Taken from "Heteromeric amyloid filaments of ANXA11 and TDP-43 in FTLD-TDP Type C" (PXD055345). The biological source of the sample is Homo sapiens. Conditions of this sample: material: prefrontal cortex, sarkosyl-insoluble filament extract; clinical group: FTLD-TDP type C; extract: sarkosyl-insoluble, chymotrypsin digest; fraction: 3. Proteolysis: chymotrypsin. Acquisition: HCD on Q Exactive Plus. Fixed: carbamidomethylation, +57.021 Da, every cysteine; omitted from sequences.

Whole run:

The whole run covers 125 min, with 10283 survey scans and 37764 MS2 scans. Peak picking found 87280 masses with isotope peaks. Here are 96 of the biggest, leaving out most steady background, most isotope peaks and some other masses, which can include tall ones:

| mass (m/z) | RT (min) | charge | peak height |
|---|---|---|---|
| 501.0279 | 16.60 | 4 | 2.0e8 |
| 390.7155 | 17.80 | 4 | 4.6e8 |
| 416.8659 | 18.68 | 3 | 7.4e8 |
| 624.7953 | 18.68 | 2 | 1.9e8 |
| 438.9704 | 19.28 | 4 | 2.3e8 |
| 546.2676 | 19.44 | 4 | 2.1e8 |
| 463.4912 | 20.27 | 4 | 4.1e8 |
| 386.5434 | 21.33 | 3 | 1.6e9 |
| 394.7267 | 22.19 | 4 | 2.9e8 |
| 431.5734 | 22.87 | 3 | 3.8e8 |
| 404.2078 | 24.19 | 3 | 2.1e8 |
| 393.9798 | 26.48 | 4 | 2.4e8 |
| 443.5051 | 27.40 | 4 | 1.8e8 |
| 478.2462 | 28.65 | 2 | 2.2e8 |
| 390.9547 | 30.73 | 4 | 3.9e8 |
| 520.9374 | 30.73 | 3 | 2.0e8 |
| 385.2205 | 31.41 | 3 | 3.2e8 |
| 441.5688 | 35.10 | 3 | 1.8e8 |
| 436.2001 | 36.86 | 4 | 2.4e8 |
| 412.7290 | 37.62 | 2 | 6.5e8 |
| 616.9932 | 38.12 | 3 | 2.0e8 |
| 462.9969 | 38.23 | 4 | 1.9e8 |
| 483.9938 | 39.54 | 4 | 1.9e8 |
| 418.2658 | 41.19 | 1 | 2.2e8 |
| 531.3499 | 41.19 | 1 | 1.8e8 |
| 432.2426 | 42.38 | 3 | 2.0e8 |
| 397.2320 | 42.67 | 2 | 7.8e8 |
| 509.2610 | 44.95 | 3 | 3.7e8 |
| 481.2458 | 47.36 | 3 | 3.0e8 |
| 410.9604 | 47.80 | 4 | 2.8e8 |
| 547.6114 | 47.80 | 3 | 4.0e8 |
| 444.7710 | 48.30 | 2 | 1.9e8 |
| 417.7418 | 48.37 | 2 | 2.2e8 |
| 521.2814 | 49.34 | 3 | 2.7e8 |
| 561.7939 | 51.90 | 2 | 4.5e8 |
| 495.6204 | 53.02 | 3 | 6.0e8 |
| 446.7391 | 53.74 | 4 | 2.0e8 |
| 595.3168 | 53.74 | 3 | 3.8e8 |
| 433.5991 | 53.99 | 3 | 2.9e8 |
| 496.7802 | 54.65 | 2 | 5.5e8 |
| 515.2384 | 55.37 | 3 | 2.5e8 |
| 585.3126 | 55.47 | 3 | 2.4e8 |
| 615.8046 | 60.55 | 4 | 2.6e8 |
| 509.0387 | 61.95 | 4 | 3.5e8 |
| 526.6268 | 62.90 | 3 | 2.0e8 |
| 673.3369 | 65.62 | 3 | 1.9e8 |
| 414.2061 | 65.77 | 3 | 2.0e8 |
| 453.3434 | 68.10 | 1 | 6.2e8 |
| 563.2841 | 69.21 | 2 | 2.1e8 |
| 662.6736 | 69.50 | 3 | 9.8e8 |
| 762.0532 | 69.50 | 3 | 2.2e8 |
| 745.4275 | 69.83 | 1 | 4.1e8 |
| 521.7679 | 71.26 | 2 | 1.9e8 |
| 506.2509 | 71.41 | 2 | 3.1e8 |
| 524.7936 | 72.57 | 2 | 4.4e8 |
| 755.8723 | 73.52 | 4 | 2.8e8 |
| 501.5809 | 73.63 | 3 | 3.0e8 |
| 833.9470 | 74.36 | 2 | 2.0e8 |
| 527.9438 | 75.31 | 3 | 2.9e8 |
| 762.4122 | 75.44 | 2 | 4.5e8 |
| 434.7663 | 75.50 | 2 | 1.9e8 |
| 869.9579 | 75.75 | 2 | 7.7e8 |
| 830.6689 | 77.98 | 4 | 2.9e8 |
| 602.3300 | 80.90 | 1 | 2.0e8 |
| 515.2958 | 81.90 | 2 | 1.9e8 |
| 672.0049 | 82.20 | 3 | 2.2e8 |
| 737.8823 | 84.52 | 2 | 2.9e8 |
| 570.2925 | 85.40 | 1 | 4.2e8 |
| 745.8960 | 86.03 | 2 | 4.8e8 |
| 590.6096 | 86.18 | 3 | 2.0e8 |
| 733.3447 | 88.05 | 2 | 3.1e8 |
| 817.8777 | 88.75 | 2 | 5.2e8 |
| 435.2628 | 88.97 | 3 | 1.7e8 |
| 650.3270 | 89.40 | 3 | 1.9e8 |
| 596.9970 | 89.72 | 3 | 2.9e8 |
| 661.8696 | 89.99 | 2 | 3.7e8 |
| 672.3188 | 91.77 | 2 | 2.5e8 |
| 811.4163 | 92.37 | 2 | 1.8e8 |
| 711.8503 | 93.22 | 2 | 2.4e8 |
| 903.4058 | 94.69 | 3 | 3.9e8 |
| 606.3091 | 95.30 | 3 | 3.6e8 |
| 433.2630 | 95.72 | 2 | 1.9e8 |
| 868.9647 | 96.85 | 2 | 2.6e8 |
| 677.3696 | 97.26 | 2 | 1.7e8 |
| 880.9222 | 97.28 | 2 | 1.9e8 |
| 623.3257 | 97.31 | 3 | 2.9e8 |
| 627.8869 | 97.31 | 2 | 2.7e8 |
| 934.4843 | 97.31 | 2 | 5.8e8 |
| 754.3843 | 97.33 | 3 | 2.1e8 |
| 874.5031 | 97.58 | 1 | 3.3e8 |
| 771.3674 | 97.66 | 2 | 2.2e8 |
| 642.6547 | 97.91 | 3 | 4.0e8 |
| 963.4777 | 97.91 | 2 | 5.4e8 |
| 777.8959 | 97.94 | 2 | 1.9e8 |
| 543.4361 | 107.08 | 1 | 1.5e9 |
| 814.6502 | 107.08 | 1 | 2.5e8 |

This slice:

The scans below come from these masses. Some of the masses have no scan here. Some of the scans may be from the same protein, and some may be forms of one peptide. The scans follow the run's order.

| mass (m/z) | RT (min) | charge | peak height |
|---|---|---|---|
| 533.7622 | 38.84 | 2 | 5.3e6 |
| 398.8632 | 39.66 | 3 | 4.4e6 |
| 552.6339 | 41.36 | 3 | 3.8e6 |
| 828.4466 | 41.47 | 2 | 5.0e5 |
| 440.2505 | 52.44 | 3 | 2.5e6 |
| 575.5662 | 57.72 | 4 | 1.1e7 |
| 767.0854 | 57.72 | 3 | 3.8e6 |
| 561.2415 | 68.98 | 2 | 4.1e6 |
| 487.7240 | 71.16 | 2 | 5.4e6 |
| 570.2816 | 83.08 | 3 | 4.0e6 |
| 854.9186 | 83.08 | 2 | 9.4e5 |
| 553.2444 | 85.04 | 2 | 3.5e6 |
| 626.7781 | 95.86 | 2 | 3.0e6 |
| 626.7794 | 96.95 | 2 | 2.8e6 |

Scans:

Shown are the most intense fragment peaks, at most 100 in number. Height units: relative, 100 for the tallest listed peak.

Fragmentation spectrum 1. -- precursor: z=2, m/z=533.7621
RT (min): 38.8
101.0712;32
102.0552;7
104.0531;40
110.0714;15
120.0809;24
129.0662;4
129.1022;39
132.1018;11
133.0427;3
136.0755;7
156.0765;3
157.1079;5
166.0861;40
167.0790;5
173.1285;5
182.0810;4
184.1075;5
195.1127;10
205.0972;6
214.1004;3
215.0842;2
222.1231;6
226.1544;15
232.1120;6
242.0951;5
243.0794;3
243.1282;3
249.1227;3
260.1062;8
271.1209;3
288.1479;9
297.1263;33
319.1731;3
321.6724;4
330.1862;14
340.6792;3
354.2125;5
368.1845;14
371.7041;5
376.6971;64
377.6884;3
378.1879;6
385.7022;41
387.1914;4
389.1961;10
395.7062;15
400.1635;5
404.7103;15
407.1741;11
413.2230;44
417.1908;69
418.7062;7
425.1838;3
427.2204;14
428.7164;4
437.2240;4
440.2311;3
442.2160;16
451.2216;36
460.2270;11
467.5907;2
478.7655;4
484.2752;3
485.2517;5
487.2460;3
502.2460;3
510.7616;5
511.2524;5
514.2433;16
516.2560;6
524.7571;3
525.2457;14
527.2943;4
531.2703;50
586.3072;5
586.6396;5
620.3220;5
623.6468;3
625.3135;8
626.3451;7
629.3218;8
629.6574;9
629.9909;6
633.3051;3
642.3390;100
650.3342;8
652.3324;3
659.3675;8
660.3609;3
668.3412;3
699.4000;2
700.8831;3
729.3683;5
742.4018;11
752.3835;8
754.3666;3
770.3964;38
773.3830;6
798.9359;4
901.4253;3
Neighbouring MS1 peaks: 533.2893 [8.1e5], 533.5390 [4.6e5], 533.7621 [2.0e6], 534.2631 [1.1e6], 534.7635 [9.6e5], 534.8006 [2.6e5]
Suggested sequence: RMEPKQMF (high)
Source protein: Acyl-coenzyme A thioesterase 8 (ACOT8, O14734)
Assignments: 101.0712: imm Q; 102.0552: imm E; 104.0531: imm M; 120.0809: imm F; 166.0861: y1; 226.1544: internal PK; 232.1120: internal QM-CO; 260.1062: internal QM; 271.1209: b2-NH3; 288.1479: b2; 297.1263: y2; 321.6724: b5++; 354.2125: internal PKQ; 376.6971: b6-H2O++; 385.7022: b6++; 389.1961: a3; 400.1635: b3-NH3; 407.1741: y3-H2O; 417.1908: b3; 425.1838: y3; 442.2160: b7-H2O++; 451.2216: b7++; 485.2517: internal PKQM; 514.2433: b4; 524.7571: precursor-H2O++; 525.2457: precursor-NH3++; 625.3135: b5-NH3; 633.3051: y5-NH3; 642.3390: b5; 650.3342: y5; 742.4018: a6; 752.3835: b6-H2O; 770.3964: b6

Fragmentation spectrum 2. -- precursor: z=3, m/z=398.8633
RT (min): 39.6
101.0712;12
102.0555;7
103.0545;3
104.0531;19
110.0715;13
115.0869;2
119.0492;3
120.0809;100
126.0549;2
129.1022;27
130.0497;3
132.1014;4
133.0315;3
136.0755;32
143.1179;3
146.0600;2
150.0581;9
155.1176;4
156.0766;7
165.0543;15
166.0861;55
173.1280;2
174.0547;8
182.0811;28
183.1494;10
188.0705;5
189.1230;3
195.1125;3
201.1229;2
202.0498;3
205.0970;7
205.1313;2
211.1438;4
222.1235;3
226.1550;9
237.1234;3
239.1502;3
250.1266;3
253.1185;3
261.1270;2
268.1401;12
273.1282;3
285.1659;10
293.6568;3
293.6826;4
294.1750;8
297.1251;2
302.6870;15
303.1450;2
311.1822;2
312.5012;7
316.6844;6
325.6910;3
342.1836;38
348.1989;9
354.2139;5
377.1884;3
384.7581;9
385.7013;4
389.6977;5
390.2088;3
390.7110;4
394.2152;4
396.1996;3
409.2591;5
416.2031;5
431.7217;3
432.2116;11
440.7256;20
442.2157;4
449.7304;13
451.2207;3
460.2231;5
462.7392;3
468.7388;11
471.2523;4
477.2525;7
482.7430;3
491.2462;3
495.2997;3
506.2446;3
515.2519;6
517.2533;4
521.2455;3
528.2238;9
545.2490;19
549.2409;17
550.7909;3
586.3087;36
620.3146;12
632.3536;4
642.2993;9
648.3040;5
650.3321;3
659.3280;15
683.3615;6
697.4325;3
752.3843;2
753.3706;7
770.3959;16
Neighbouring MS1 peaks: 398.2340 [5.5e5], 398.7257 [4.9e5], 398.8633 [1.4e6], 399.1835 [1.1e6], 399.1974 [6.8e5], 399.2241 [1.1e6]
Relative to scan 1, this peptide measures about 128.06 Da heavier. Recurring here: scan 1's y1, y2 and y5. Shifted by that mass, divided by the ion's charge: that scan's b2 to 416.2031 (b3 here), b3 to 545.2490 (b4 here), b4 to 642.2993 (b5 here), b5 to 770.3959 (b6 here), b5++ to 385.7013 (b6++ here).
Suggested sequence: QRMEPKQMF (high)
Source protein: Acyl-coenzyme A thioesterase 8 (ACOT8, O14734)
Assignments: 101.0712: a1; 102.0555: imm E; 104.0531: imm M; 120.0809: imm F; 166.0861: y1; 268.1401: b2-NH3; 273.1282: b4++; 285.1659: b2; 297.1251: y2; 354.2139: internal PKQ; 377.1884: b6-NH3++; 385.7013: b6++; 416.2031: b3; 440.7256: b7-H2O++; 449.7304: b7++; 506.2446: b8-H2O++; 515.2519: b8++; 517.2533: a4; 528.2238: b4-NH3; 545.2490: b4; 642.2993: b5; 650.3321: y5; 752.3843: b6-H2O; 753.3706: b6-NH3; 770.3959: b6

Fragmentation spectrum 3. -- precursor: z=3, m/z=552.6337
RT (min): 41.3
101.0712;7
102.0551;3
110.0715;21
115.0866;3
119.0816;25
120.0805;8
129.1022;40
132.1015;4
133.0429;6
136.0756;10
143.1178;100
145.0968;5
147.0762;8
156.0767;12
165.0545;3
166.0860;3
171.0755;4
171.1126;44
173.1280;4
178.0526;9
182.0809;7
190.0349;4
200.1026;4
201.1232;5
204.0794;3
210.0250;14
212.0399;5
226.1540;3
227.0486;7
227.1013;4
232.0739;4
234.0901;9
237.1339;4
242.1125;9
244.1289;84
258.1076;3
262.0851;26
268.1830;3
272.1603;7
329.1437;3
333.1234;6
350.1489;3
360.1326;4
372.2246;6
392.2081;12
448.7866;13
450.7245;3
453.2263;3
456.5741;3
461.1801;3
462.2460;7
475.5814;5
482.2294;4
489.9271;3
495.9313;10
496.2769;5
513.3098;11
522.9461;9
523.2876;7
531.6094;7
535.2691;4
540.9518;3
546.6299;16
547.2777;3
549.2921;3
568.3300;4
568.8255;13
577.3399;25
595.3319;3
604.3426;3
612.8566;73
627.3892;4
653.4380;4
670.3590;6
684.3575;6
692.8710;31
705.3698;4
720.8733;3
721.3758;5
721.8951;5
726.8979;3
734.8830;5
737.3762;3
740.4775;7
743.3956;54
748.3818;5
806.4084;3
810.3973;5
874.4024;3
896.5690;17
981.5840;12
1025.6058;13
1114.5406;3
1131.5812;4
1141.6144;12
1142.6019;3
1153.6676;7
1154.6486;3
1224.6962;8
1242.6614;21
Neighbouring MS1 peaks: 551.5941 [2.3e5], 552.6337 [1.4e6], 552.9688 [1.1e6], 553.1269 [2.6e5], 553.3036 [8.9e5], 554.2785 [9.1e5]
Suggested sequence: AVTCAQEGVIRVKPQ (high)
Source protein: Acyl-coenzyme A thioesterase 8 (ACOT8, O14734)
Assignments: 101.0712: imm Q; 102.0551: imm E; 133.0429: imm C(cam); 143.1178: a2; 147.0762: y1; 171.1126: b2; 173.1280: internal VT-CO; 200.1026: internal AQ; 201.1232: internal VT; 204.0794: internal CA-CO; 226.1540: internal KP; 227.1013: y2-NH3; 232.0739: internal CA; 234.0901: internal TC-CO; 244.1289: y2; 258.1076: internal QE; 262.0851: internal TC; 272.1603: b3; 329.1437: internal AQE; 333.1234: internal TCA; 360.1326: internal CAQ; 372.2246: y3; 448.7866: y8++; 461.1801: internal TCAQ; 495.9313: y13+++; 513.3098: y9++; 546.6299: precursor-H2O+++; 568.3300: y10-H2O++; 568.8255: y10-NH3++; 577.3399: y10++; 604.3426: y11-NH3++; 612.8566: y11++; 627.3892: y5; 684.3575: y12-NH3++; 692.8710: y12++; 734.8830: y13-NH3++; 740.4775: y6; 743.3956: y13++; 896.5690: y8; 1025.6058: y9; 1153.6676: y10; 1224.6962: y11

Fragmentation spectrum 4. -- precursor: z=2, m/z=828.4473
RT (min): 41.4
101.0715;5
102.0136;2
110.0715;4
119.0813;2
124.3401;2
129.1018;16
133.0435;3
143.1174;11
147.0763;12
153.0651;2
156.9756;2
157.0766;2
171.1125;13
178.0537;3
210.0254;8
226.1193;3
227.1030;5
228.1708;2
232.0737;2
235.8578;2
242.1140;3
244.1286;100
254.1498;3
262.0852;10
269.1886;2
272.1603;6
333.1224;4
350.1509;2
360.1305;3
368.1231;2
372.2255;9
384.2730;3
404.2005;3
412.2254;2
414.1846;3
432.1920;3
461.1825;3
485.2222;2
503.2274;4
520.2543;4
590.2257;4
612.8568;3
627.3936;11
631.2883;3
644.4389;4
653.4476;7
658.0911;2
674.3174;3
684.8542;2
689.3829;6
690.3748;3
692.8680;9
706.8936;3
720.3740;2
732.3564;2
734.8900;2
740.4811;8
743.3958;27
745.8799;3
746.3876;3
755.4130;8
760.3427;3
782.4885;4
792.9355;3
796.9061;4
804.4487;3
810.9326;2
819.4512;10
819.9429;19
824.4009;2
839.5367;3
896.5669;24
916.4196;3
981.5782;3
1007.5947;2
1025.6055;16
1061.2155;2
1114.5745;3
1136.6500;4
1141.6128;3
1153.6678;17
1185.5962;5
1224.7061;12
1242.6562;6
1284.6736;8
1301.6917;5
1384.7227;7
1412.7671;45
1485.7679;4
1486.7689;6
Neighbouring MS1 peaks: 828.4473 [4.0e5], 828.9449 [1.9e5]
Same neutral mass as scan 3, at another charge and at about the same time. Shared peaks include scan 3's y6, y8, y9, y10, y11, y11++, y12++ and y13++.
Suggested sequence: AVTCAQEGVIRVKPQ (high)
Source protein: Acyl-coenzyme A thioesterase 8 (ACOT8, O14734)
Assignments: 101.0715: imm Q; 133.0435: imm C(cam); 143.1174: a2; 147.0763: y1; 171.1125: b2; 226.1193: y2-H2O; 227.1030: y2-NH3; 228.1708: internal VK; 232.0737: internal CA; 244.1286: y2; 254.1498: b3-H2O; 262.0852: internal TC; 272.1603: b3; 333.1224: internal TCA; 360.1305: internal CAQ; 372.2255: y3; 384.2730: internal RVK; 414.1846: b4-H2O; 432.1920: b4; 461.1825: internal TCAQ; 485.2222: b5-H2O; 503.2274: b5; 612.8568: y11++; 627.3936: y5; 631.2883: b6; 692.8680: y12++; 706.8936: b13++; 740.4811: y6; 743.3958: y13++; 755.4130: b14++; 792.9355: y14++; 819.9429: precursor-NH3++; 896.5669: y8; 916.4196: b9; 1007.5947: y9-H2O; 1025.6055: y9; 1136.6500: y10-NH3; 1153.6678: y10; 1185.5962: b11; 1224.7061: y11; 1284.6736: b12; 1412.7671: b13

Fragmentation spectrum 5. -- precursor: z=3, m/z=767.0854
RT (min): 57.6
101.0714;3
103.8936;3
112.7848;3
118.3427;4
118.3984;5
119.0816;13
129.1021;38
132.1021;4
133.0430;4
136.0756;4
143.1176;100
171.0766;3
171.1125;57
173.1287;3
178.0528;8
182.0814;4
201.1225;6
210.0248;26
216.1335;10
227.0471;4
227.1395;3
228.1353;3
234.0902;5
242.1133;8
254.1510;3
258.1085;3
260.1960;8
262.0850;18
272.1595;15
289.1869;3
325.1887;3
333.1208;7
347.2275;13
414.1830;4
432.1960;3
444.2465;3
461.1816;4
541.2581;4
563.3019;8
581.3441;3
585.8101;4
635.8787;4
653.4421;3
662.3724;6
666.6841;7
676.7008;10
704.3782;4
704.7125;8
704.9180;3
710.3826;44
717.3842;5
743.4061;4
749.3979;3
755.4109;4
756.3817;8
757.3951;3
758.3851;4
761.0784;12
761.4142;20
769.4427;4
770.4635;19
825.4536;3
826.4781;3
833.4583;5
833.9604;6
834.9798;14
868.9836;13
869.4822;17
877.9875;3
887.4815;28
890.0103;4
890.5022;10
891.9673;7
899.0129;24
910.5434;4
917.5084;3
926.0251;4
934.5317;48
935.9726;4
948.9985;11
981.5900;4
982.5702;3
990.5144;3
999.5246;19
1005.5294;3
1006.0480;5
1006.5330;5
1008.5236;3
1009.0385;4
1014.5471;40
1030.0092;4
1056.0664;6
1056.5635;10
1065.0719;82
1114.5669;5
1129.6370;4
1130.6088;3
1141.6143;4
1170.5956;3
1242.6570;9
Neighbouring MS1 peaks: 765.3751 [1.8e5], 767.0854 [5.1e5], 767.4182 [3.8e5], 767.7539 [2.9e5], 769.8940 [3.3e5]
Relative to scan 4, this peptide measures about 643.35 Da heavier. Recurring here: scan 4's b2, b3, b4 and b14++. Moved by the same mass, divided by the ion's charge: scan 4's y2 to 887.4815 (y8 here), y11++ to 934.5317 (y17++ here), y12++ to 1014.5471 (y18++ here), y13++ to 1065.0719 (y19++ here).
Suggested sequence: AVTCAQEGVIRVKPQVSESKL (high)
Source protein: Acyl-coenzyme A thioesterase 8 (ACOT8, O14734)
Assignments: 101.0714: imm Q; 132.1021: y1; 133.0430: imm C(cam); 143.1176: a2; 171.1125: b2; 173.1287: internal VT-CO; 201.1225: internal VT; 216.1335: internal SK; 228.1353: internal QV; 234.0902: internal TC-CO; 254.1510: b3-H2O; 258.1085: internal QE; 260.1960: y2; 262.0850: internal TC; 272.1595: b3; 325.1887: internal PQV; 333.1208: internal TCA; 347.2275: y3; 414.1830: b4-H2O; 432.1960: b4; 444.2465: y8++; 461.1816: internal TCAQ; 541.2581: internal PQVSE; 563.3019: y5; 635.8787: y11++; 662.3724: y6; 676.7008: y18+++; 710.3826: y19+++; 743.4061: y20+++; 755.4109: b14++; 761.0784: precursor-H2O+++; 761.4142: precursor-NH3+++; 770.4635: y14++; 826.4781: y15-NH3++; 834.9798: y15++; 868.9836: b16++; 869.4822: b16++ iso1; 887.4815: y8; 890.0103: y16-H2O++; 890.5022: y16-NH3++; 899.0129: y16++; 926.0251: y17-NH3++; 934.5317: y17++; 1014.5471: y18++; 1056.0664: y19-H2O++; 1056.5635: y19-NH3++; 1065.0719: y19++

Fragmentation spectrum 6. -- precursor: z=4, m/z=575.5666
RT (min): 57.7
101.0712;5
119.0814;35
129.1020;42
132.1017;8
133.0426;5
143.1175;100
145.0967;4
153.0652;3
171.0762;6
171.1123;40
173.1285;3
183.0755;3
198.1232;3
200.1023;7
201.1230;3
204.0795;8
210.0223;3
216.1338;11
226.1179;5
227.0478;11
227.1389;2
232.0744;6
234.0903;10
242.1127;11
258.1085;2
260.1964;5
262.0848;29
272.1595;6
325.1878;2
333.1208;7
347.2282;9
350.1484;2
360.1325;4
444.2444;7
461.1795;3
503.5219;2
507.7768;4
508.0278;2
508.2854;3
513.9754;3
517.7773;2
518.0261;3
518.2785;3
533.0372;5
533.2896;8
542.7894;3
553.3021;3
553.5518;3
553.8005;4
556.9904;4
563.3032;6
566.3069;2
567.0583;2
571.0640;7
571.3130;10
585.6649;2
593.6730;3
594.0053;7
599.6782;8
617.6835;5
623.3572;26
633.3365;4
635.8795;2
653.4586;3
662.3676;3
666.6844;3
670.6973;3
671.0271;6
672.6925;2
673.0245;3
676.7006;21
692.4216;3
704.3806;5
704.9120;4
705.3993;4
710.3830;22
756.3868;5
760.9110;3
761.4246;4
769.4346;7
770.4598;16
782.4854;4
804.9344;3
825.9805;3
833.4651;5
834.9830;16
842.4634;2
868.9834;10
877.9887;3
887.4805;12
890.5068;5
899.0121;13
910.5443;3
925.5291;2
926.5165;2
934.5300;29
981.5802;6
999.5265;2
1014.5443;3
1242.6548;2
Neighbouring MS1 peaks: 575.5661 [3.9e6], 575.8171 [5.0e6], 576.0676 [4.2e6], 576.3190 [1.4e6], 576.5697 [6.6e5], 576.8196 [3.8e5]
The same neutral mass as scan 5, at another charge and at about the same time. The peaks in common include that scan's y11++, y14++, y15++, y16++, y17++, y18++, y18+++ and y19+++.
Suggested sequence: AVTCAQEGVIRVKPQVSESKL (high)
Source protein: Acyl-coenzyme A thioesterase 8 (ACOT8, O14734)
Assignments: 101.0712: imm Q; 132.1017: y1; 133.0426: imm C(cam); 143.1175: a2; 171.1123: b2; 173.1285: internal VT-CO; 198.1232: internal PQ-CO; 200.1023: internal AQ; 201.1230: internal VT; 204.0795: internal CA-CO; 216.1338: internal SK; 226.1179: internal PQ; 232.0744: internal CA; 234.0903: internal TC-CO; 258.1085: internal QE; 260.1964: y2; 262.0848: internal TC; 272.1595: b3; 325.1878: internal PQV; 333.1208: internal TCA; 347.2282: y3; 360.1325: internal CAQ; 444.2444: y8++; 461.1795: internal TCAQ; 507.7768: y18++++; 508.0278: y18++++ iso1; 513.9754: y14+++; 533.0372: y19++++; 533.2896: y19++++ iso1; 556.9904: y15+++; 563.3032: y5; 571.0640: precursor-H2O++++; 571.3130: precursor-NH3++++; 599.6782: y16+++; 623.3572: y17+++; 635.8795: y11++; 662.3676: y6; 676.7006: y18+++; 692.4216: y12++; 710.3830: y19+++; 770.4598: y14++; 825.9805: y15-H2O++; 834.9830: y15++; 868.9834: b16++; 887.4805: y8; 890.5068: y16-NH3++; 899.0121: y16++; 925.5291: y17-H2O++; 934.5300: y17++; 1014.5443: y18++

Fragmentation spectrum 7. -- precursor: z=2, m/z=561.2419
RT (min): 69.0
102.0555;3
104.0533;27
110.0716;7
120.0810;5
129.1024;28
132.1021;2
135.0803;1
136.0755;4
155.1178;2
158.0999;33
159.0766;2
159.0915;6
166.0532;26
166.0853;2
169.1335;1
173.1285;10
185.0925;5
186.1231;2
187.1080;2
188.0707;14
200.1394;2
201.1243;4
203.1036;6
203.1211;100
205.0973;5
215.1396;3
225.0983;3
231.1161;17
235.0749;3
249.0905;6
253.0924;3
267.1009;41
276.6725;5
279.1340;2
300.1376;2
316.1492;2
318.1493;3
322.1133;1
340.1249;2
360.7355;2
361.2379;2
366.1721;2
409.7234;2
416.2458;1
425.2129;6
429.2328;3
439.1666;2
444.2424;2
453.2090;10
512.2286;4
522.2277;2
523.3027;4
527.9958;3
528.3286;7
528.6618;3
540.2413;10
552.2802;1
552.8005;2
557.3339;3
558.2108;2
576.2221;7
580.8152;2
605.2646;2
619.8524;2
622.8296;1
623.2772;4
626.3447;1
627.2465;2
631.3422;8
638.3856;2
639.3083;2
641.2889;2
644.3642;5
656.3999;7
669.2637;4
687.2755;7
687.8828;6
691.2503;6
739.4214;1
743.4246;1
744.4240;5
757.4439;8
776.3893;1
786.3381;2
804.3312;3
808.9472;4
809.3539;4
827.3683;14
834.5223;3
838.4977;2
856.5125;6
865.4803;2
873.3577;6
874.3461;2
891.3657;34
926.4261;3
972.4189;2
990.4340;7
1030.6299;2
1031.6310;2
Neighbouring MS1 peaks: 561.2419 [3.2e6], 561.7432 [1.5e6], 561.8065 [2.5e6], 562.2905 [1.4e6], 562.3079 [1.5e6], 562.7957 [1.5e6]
Suggested sequence: MVSLDHSM(+15.99)W (high)
Source protein: Acyl-coenzyme A thioesterase 8 (ACOT8, O14734)
Assignments: 104.0533: imm M; 110.0716: imm H; 159.0915: imm W; 203.1211: a2; 205.0973: y1; 231.1161: b2; 300.1376: b3-H2O; 316.1492: internal SLD; 318.1493: b3; 322.1133: internal DHS-H2O; 340.1249: internal DHS; 439.1666: y3; 453.2090: internal SLDH; 512.2286: y4-CH4SO; 558.2108: y4-H2O; 576.2221: y4; 691.2503: y5; 804.3312: y6; 827.3683: y7-CH4SO; 873.3577: y7-H2O; 891.3657: y7; 972.4189: y8-H2O; 990.4340: y8

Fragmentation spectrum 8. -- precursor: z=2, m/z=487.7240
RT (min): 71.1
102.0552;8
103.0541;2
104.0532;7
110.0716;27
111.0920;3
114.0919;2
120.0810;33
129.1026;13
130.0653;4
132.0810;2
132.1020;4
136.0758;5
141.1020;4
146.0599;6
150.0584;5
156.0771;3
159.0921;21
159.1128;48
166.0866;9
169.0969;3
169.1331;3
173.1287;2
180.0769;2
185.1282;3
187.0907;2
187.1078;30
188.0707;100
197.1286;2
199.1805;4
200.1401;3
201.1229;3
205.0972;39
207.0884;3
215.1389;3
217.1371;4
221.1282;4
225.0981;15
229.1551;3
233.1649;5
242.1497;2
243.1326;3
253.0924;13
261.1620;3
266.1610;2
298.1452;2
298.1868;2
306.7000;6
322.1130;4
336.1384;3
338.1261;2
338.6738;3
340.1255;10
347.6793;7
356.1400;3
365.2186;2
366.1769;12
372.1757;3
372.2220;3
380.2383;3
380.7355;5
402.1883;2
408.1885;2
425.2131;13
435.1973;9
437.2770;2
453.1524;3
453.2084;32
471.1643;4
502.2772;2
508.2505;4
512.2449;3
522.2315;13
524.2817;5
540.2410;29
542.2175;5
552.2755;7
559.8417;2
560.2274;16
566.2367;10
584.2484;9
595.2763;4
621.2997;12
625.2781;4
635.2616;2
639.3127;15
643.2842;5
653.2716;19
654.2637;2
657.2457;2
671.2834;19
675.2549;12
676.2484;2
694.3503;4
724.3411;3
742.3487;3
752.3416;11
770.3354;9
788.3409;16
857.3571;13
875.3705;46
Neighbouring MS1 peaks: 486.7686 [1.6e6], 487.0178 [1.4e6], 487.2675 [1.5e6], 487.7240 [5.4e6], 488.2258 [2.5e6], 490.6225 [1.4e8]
Suggested sequence: VSLDHSMW (high)
Source protein: Acyl-coenzyme A thioesterase 8 (ACOT8, O14734)
Assignments: 104.0532: imm M; 110.0716: imm H; 159.0921: imm W; 159.1128: a2; 169.0969: b2-H2O; 187.1078: b2; 205.0972: y1; 322.1130: internal DHS-H2O; 336.1384: y2; 338.1261: y5++; 340.1255: internal DHS; 356.1400: internal HSM; 366.1769: internal LDH; 453.2084: internal SLDH; 471.1643: internal DHSM; 524.2817: a5; 542.2175: y4-H2O; 552.2755: b5; 560.2274: y4; 621.2997: b6-H2O; 639.3127: b6; 657.2457: y5-H2O; 675.2549: y5; 752.3416: b7-H2O; 788.3409: y6; 857.3571: y7-H2O; 875.3705: y7

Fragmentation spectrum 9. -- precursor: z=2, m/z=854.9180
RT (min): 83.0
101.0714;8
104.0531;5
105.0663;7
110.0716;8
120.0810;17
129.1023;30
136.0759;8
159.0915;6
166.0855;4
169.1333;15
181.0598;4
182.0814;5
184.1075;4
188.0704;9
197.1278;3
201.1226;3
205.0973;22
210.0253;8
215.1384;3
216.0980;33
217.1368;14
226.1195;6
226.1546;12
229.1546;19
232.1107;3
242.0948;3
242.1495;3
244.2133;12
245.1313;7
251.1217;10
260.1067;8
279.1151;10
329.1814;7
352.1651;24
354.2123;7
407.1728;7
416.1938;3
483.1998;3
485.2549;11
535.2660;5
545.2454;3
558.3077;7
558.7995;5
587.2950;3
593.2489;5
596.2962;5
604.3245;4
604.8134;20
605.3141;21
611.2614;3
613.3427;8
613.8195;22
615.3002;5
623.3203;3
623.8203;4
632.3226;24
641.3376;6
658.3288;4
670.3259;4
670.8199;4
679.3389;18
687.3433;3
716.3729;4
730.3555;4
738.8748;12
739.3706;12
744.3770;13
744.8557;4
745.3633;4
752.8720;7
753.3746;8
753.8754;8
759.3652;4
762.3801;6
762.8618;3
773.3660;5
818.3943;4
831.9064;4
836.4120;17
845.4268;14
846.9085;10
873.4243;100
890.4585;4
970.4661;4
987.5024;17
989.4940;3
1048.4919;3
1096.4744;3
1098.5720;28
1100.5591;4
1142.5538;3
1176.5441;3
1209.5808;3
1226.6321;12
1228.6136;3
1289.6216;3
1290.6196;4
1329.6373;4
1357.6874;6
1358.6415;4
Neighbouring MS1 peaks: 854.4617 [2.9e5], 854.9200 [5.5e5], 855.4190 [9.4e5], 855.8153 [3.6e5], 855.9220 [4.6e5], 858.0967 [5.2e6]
Suggested sequence: SQLQRMEPKQMFW (high)
Source protein: Acyl-coenzyme A thioesterase 8 (ACOT8, O14734)
Assignments: 101.0714: imm Q; 104.0531: imm M; 120.0810: imm F; 159.0915: imm W; 205.0973: y1; 216.0980: b2; 226.1546: internal PK; 232.1107: internal QM-CO; 242.1495: internal QL; 251.1217: internal MF-CO; 260.1067: internal QM; 279.1151: internal MF; 329.1814: b3; 352.1651: y2; 354.2123: internal PKQ; 407.1728: internal QMF; 485.2549: internal PKQM; 535.2660: internal KQMF; 604.8134: b10-H2O++; 605.3141: b10-H2O++ iso1; 611.2614: y4; 613.3427: b5; 613.8195: b10++; 632.3226: internal PKQMF; 670.8199: b11-NH3++; 679.3389: b11++; 744.3770: b6; 752.8720: b12++; 753.3746: b12++ iso1; 753.8754: b12++ iso2; 836.4120: y6; 845.4268: a7; 873.4243: b7; 1098.5720: b9; 1226.6321: b10

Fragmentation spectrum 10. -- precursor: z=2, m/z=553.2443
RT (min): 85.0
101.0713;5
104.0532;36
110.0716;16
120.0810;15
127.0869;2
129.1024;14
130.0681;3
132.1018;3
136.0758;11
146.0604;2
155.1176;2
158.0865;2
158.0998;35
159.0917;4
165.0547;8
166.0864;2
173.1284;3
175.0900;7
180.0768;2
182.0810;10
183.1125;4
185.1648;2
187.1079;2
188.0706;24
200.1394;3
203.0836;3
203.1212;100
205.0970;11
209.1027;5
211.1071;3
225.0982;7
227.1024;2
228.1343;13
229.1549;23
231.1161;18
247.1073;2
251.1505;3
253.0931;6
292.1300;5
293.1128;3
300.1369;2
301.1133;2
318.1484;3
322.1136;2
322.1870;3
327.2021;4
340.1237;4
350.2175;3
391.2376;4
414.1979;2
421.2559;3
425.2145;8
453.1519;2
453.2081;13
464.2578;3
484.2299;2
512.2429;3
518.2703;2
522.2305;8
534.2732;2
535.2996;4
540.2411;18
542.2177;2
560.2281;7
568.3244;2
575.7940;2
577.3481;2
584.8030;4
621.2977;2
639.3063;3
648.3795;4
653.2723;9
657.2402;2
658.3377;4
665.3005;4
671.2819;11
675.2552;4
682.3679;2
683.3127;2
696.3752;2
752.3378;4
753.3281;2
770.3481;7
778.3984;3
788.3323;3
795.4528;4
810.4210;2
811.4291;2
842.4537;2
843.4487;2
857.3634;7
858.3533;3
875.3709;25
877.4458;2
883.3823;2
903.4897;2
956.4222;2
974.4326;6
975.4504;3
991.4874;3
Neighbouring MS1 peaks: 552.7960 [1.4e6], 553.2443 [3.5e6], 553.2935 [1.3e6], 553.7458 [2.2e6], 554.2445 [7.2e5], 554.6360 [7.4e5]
Against scan 7, the neutral mass is about 16.00 Da lighter. Recurring here: scan 7's b2, b3 and y1. Shifted by that mass: that scan's y4 to 560.2281, y5 to 675.2552, y6 to 788.3323, y7 to 875.3709, y8 to 974.4326.
Suggested sequence: MVSLDHSMW (high)
Source protein: Acyl-coenzyme A thioesterase 8 (ACOT8, O14734)
Assignments: 104.0532: imm M; 110.0716: imm H; 159.0917: imm W; 203.1212: a2; 205.0970: y1; 231.1161: b2; 300.1369: b3-H2O; 318.1484: b3; 322.1136: internal DHS-H2O; 340.1237: internal DHS; 453.2081: internal SLDH; 542.2177: y4-H2O; 560.2281: y4; 657.2402: y5-H2O; 665.3005: b6-H2O; 675.2552: y5; 683.3127: b6; 752.3378: b7-H2O; 770.3481: b7; 788.3323: y6; 857.3634: y7-H2O; 875.3709: y7; 883.3823: b8-H2O; 956.4222: y8-H2O; 974.4326: y8
Likely also present: INVIHAFQY [z=2] - 182.0810: y1; 228.1343: b2; 327.2021: b3; 577.3481: b5; 648.3795: b6; 795.4528: b7

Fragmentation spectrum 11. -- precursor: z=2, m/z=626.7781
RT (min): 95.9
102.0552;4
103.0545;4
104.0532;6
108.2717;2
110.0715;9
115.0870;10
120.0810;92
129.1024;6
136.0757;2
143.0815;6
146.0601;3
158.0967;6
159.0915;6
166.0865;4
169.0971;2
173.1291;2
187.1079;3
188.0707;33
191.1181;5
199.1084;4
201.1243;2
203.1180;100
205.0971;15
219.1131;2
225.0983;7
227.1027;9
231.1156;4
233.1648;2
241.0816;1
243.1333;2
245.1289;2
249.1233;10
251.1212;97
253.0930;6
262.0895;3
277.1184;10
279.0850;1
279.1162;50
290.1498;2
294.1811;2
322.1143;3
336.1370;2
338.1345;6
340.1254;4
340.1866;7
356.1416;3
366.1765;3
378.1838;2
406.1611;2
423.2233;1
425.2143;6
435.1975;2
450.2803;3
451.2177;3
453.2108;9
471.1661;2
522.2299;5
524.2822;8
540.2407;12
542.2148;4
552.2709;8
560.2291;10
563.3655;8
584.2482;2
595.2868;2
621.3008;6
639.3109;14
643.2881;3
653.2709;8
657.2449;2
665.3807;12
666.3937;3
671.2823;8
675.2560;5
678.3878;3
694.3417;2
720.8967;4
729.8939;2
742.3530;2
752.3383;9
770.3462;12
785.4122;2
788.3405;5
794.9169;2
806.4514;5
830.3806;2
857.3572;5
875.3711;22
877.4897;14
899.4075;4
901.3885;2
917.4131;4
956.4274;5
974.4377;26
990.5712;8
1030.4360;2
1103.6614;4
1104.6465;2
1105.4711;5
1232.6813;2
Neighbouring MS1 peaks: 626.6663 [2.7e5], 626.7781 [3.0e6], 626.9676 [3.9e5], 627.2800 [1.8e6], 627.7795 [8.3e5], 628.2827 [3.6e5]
Against scan 10, the neutral mass is about 147.07 Da heavier. Shared peaks include scan 10's y1, y4, y5, y6, y7 and y8. Shifted by that mass: scan 10's b2 to 378.1838 (b3 here), b6 to 830.3806 (b7 here), b7 to 917.4131 (b8 here).
Suggested sequence: FMVSLDHSMW (high)
Source protein: Acyl-coenzyme A thioesterase 8 (ACOT8, O14734)
Assignments: 104.0532: imm M; 110.0715: imm H; 120.0810: imm F; 159.0915: imm W; 169.0971: internal VS-H2O; 173.1291: internal SL-CO; 187.1079: internal VS; 201.1243: internal SL; 205.0971: y1; 225.0983: internal HS; 231.1156: internal MV; 251.1212: a2; 253.0930: internal DH; 279.1162: b2; 322.1143: internal DHS-H2O; 336.1370: y2; 338.1345: y5++; 340.1254: internal DHS; 356.1416: internal HSM; 366.1765: internal LDH; 378.1838: b3; 453.2108: internal SLDH; 471.1661: internal DHSM; 542.2148: y4-H2O; 560.2291: y4; 657.2449: y5-H2O; 675.2560: y5; 788.3405: y6; 830.3806: b7; 857.3572: y7-H2O; 875.3711: y7; 899.4075: b8-H2O; 917.4131: b8; 956.4274: y8-H2O; 974.4377: y8; 1105.4711: y9

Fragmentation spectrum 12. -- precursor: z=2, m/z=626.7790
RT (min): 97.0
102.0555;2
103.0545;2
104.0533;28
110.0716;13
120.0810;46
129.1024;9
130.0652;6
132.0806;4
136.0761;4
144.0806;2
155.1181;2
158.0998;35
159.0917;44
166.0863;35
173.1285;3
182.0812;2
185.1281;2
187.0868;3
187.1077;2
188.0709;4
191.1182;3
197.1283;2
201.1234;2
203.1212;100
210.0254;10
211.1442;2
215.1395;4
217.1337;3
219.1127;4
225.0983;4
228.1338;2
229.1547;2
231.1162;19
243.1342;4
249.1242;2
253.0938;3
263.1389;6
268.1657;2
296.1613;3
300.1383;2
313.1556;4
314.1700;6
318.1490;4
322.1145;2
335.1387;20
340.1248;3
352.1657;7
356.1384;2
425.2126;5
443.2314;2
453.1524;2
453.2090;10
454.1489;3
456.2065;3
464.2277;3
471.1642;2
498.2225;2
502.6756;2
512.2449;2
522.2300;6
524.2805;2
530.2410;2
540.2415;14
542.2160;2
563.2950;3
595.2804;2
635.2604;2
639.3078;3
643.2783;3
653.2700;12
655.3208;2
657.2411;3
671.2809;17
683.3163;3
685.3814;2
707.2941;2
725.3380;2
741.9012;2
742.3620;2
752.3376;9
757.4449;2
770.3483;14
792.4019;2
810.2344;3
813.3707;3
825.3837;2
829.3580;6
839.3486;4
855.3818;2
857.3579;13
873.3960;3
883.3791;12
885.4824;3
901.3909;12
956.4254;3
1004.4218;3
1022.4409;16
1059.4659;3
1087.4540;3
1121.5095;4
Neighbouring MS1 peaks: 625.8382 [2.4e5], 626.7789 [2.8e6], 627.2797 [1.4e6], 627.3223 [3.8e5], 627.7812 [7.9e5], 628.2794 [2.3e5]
Relative to scan 10, this peptide measures about 147.07 Da heavier. Shared peaks include that scan's b2, b3, b6 and b7. Shifted by that mass: that scan's y1 to 352.1657 (y2 here), y4 to 707.2941 (y5 here), y7 to 1022.4409 (y8 here), y8 to 1121.5095 (y9 here).
Suggested sequence: MVSLDHSMWF (high)
Source protein: Acyl-coenzyme A thioesterase 8 (ACOT8, O14734)
Assignments: 104.0533: imm M; 110.0716: imm H; 120.0810: imm F; 159.0917: imm W; 166.0863: y1; 173.1285: internal SL-CO; 187.1077: internal VS; 201.1234: internal SL; 203.1212: a2; 225.0983: internal HS; 231.1162: b2; 253.0938: internal DH; 300.1383: b3-H2O; 318.1490: b3; 322.1145: internal DHS-H2O; 340.1248: internal DHS; 352.1657: y2; 356.1384: internal HSM; 453.2090: internal SLDH; 471.1642: internal DHSM; 542.2160: internal HSMW; 655.3208: a6; 683.3163: b6; 707.2941: y5; 752.3376: b7-H2O; 770.3483: b7; 873.3960: a8; 883.3791: b8-H2O; 901.3909: b8; 1004.4218: y8-H2O; 1022.4409: y8; 1121.5095: y9

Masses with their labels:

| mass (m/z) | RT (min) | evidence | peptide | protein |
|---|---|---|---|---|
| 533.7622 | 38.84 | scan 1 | RMEPKQMF | ACOT8 |
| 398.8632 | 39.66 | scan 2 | QRMEPKQMF | ACOT8 |
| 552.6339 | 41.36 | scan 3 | AVTCAQEGVIRVKPQ | ACOT8 |
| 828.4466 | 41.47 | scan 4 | AVTCAQEGVIRVKPQ | ACOT8 |
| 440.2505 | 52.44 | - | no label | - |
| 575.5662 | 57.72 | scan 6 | AVTCAQEGVIRVKPQVSESKL | ACOT8 |
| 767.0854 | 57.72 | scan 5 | AVTCAQEGVIRVKPQVSESKL | ACOT8 |
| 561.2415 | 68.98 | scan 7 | MVSLDHSM(+15.99)W | ACOT8 |
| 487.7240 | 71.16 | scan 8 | VSLDHSMW | ACOT8 |
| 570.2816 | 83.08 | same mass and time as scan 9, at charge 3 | SQLQRMEPKQMFW | ACOT8 |
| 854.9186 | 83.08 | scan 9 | SQLQRMEPKQMFW | ACOT8 |
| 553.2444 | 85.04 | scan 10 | MVSLDHSMW | ACOT8 |
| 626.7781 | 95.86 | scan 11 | FMVSLDHSMW | ACOT8 |
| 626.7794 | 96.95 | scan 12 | MVSLDHSMWF | ACOT8 |

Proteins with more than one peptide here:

- Scans 1, 2, 3, 4, 5, 6, 7, 8, 9, 10, 11 and 12: 9 peptides of Acyl-coenzyme A thioesterase 8 (ACOT8, O14734). These scans cover residues 196-208, 251-261 and 299-319 of its 319 residues.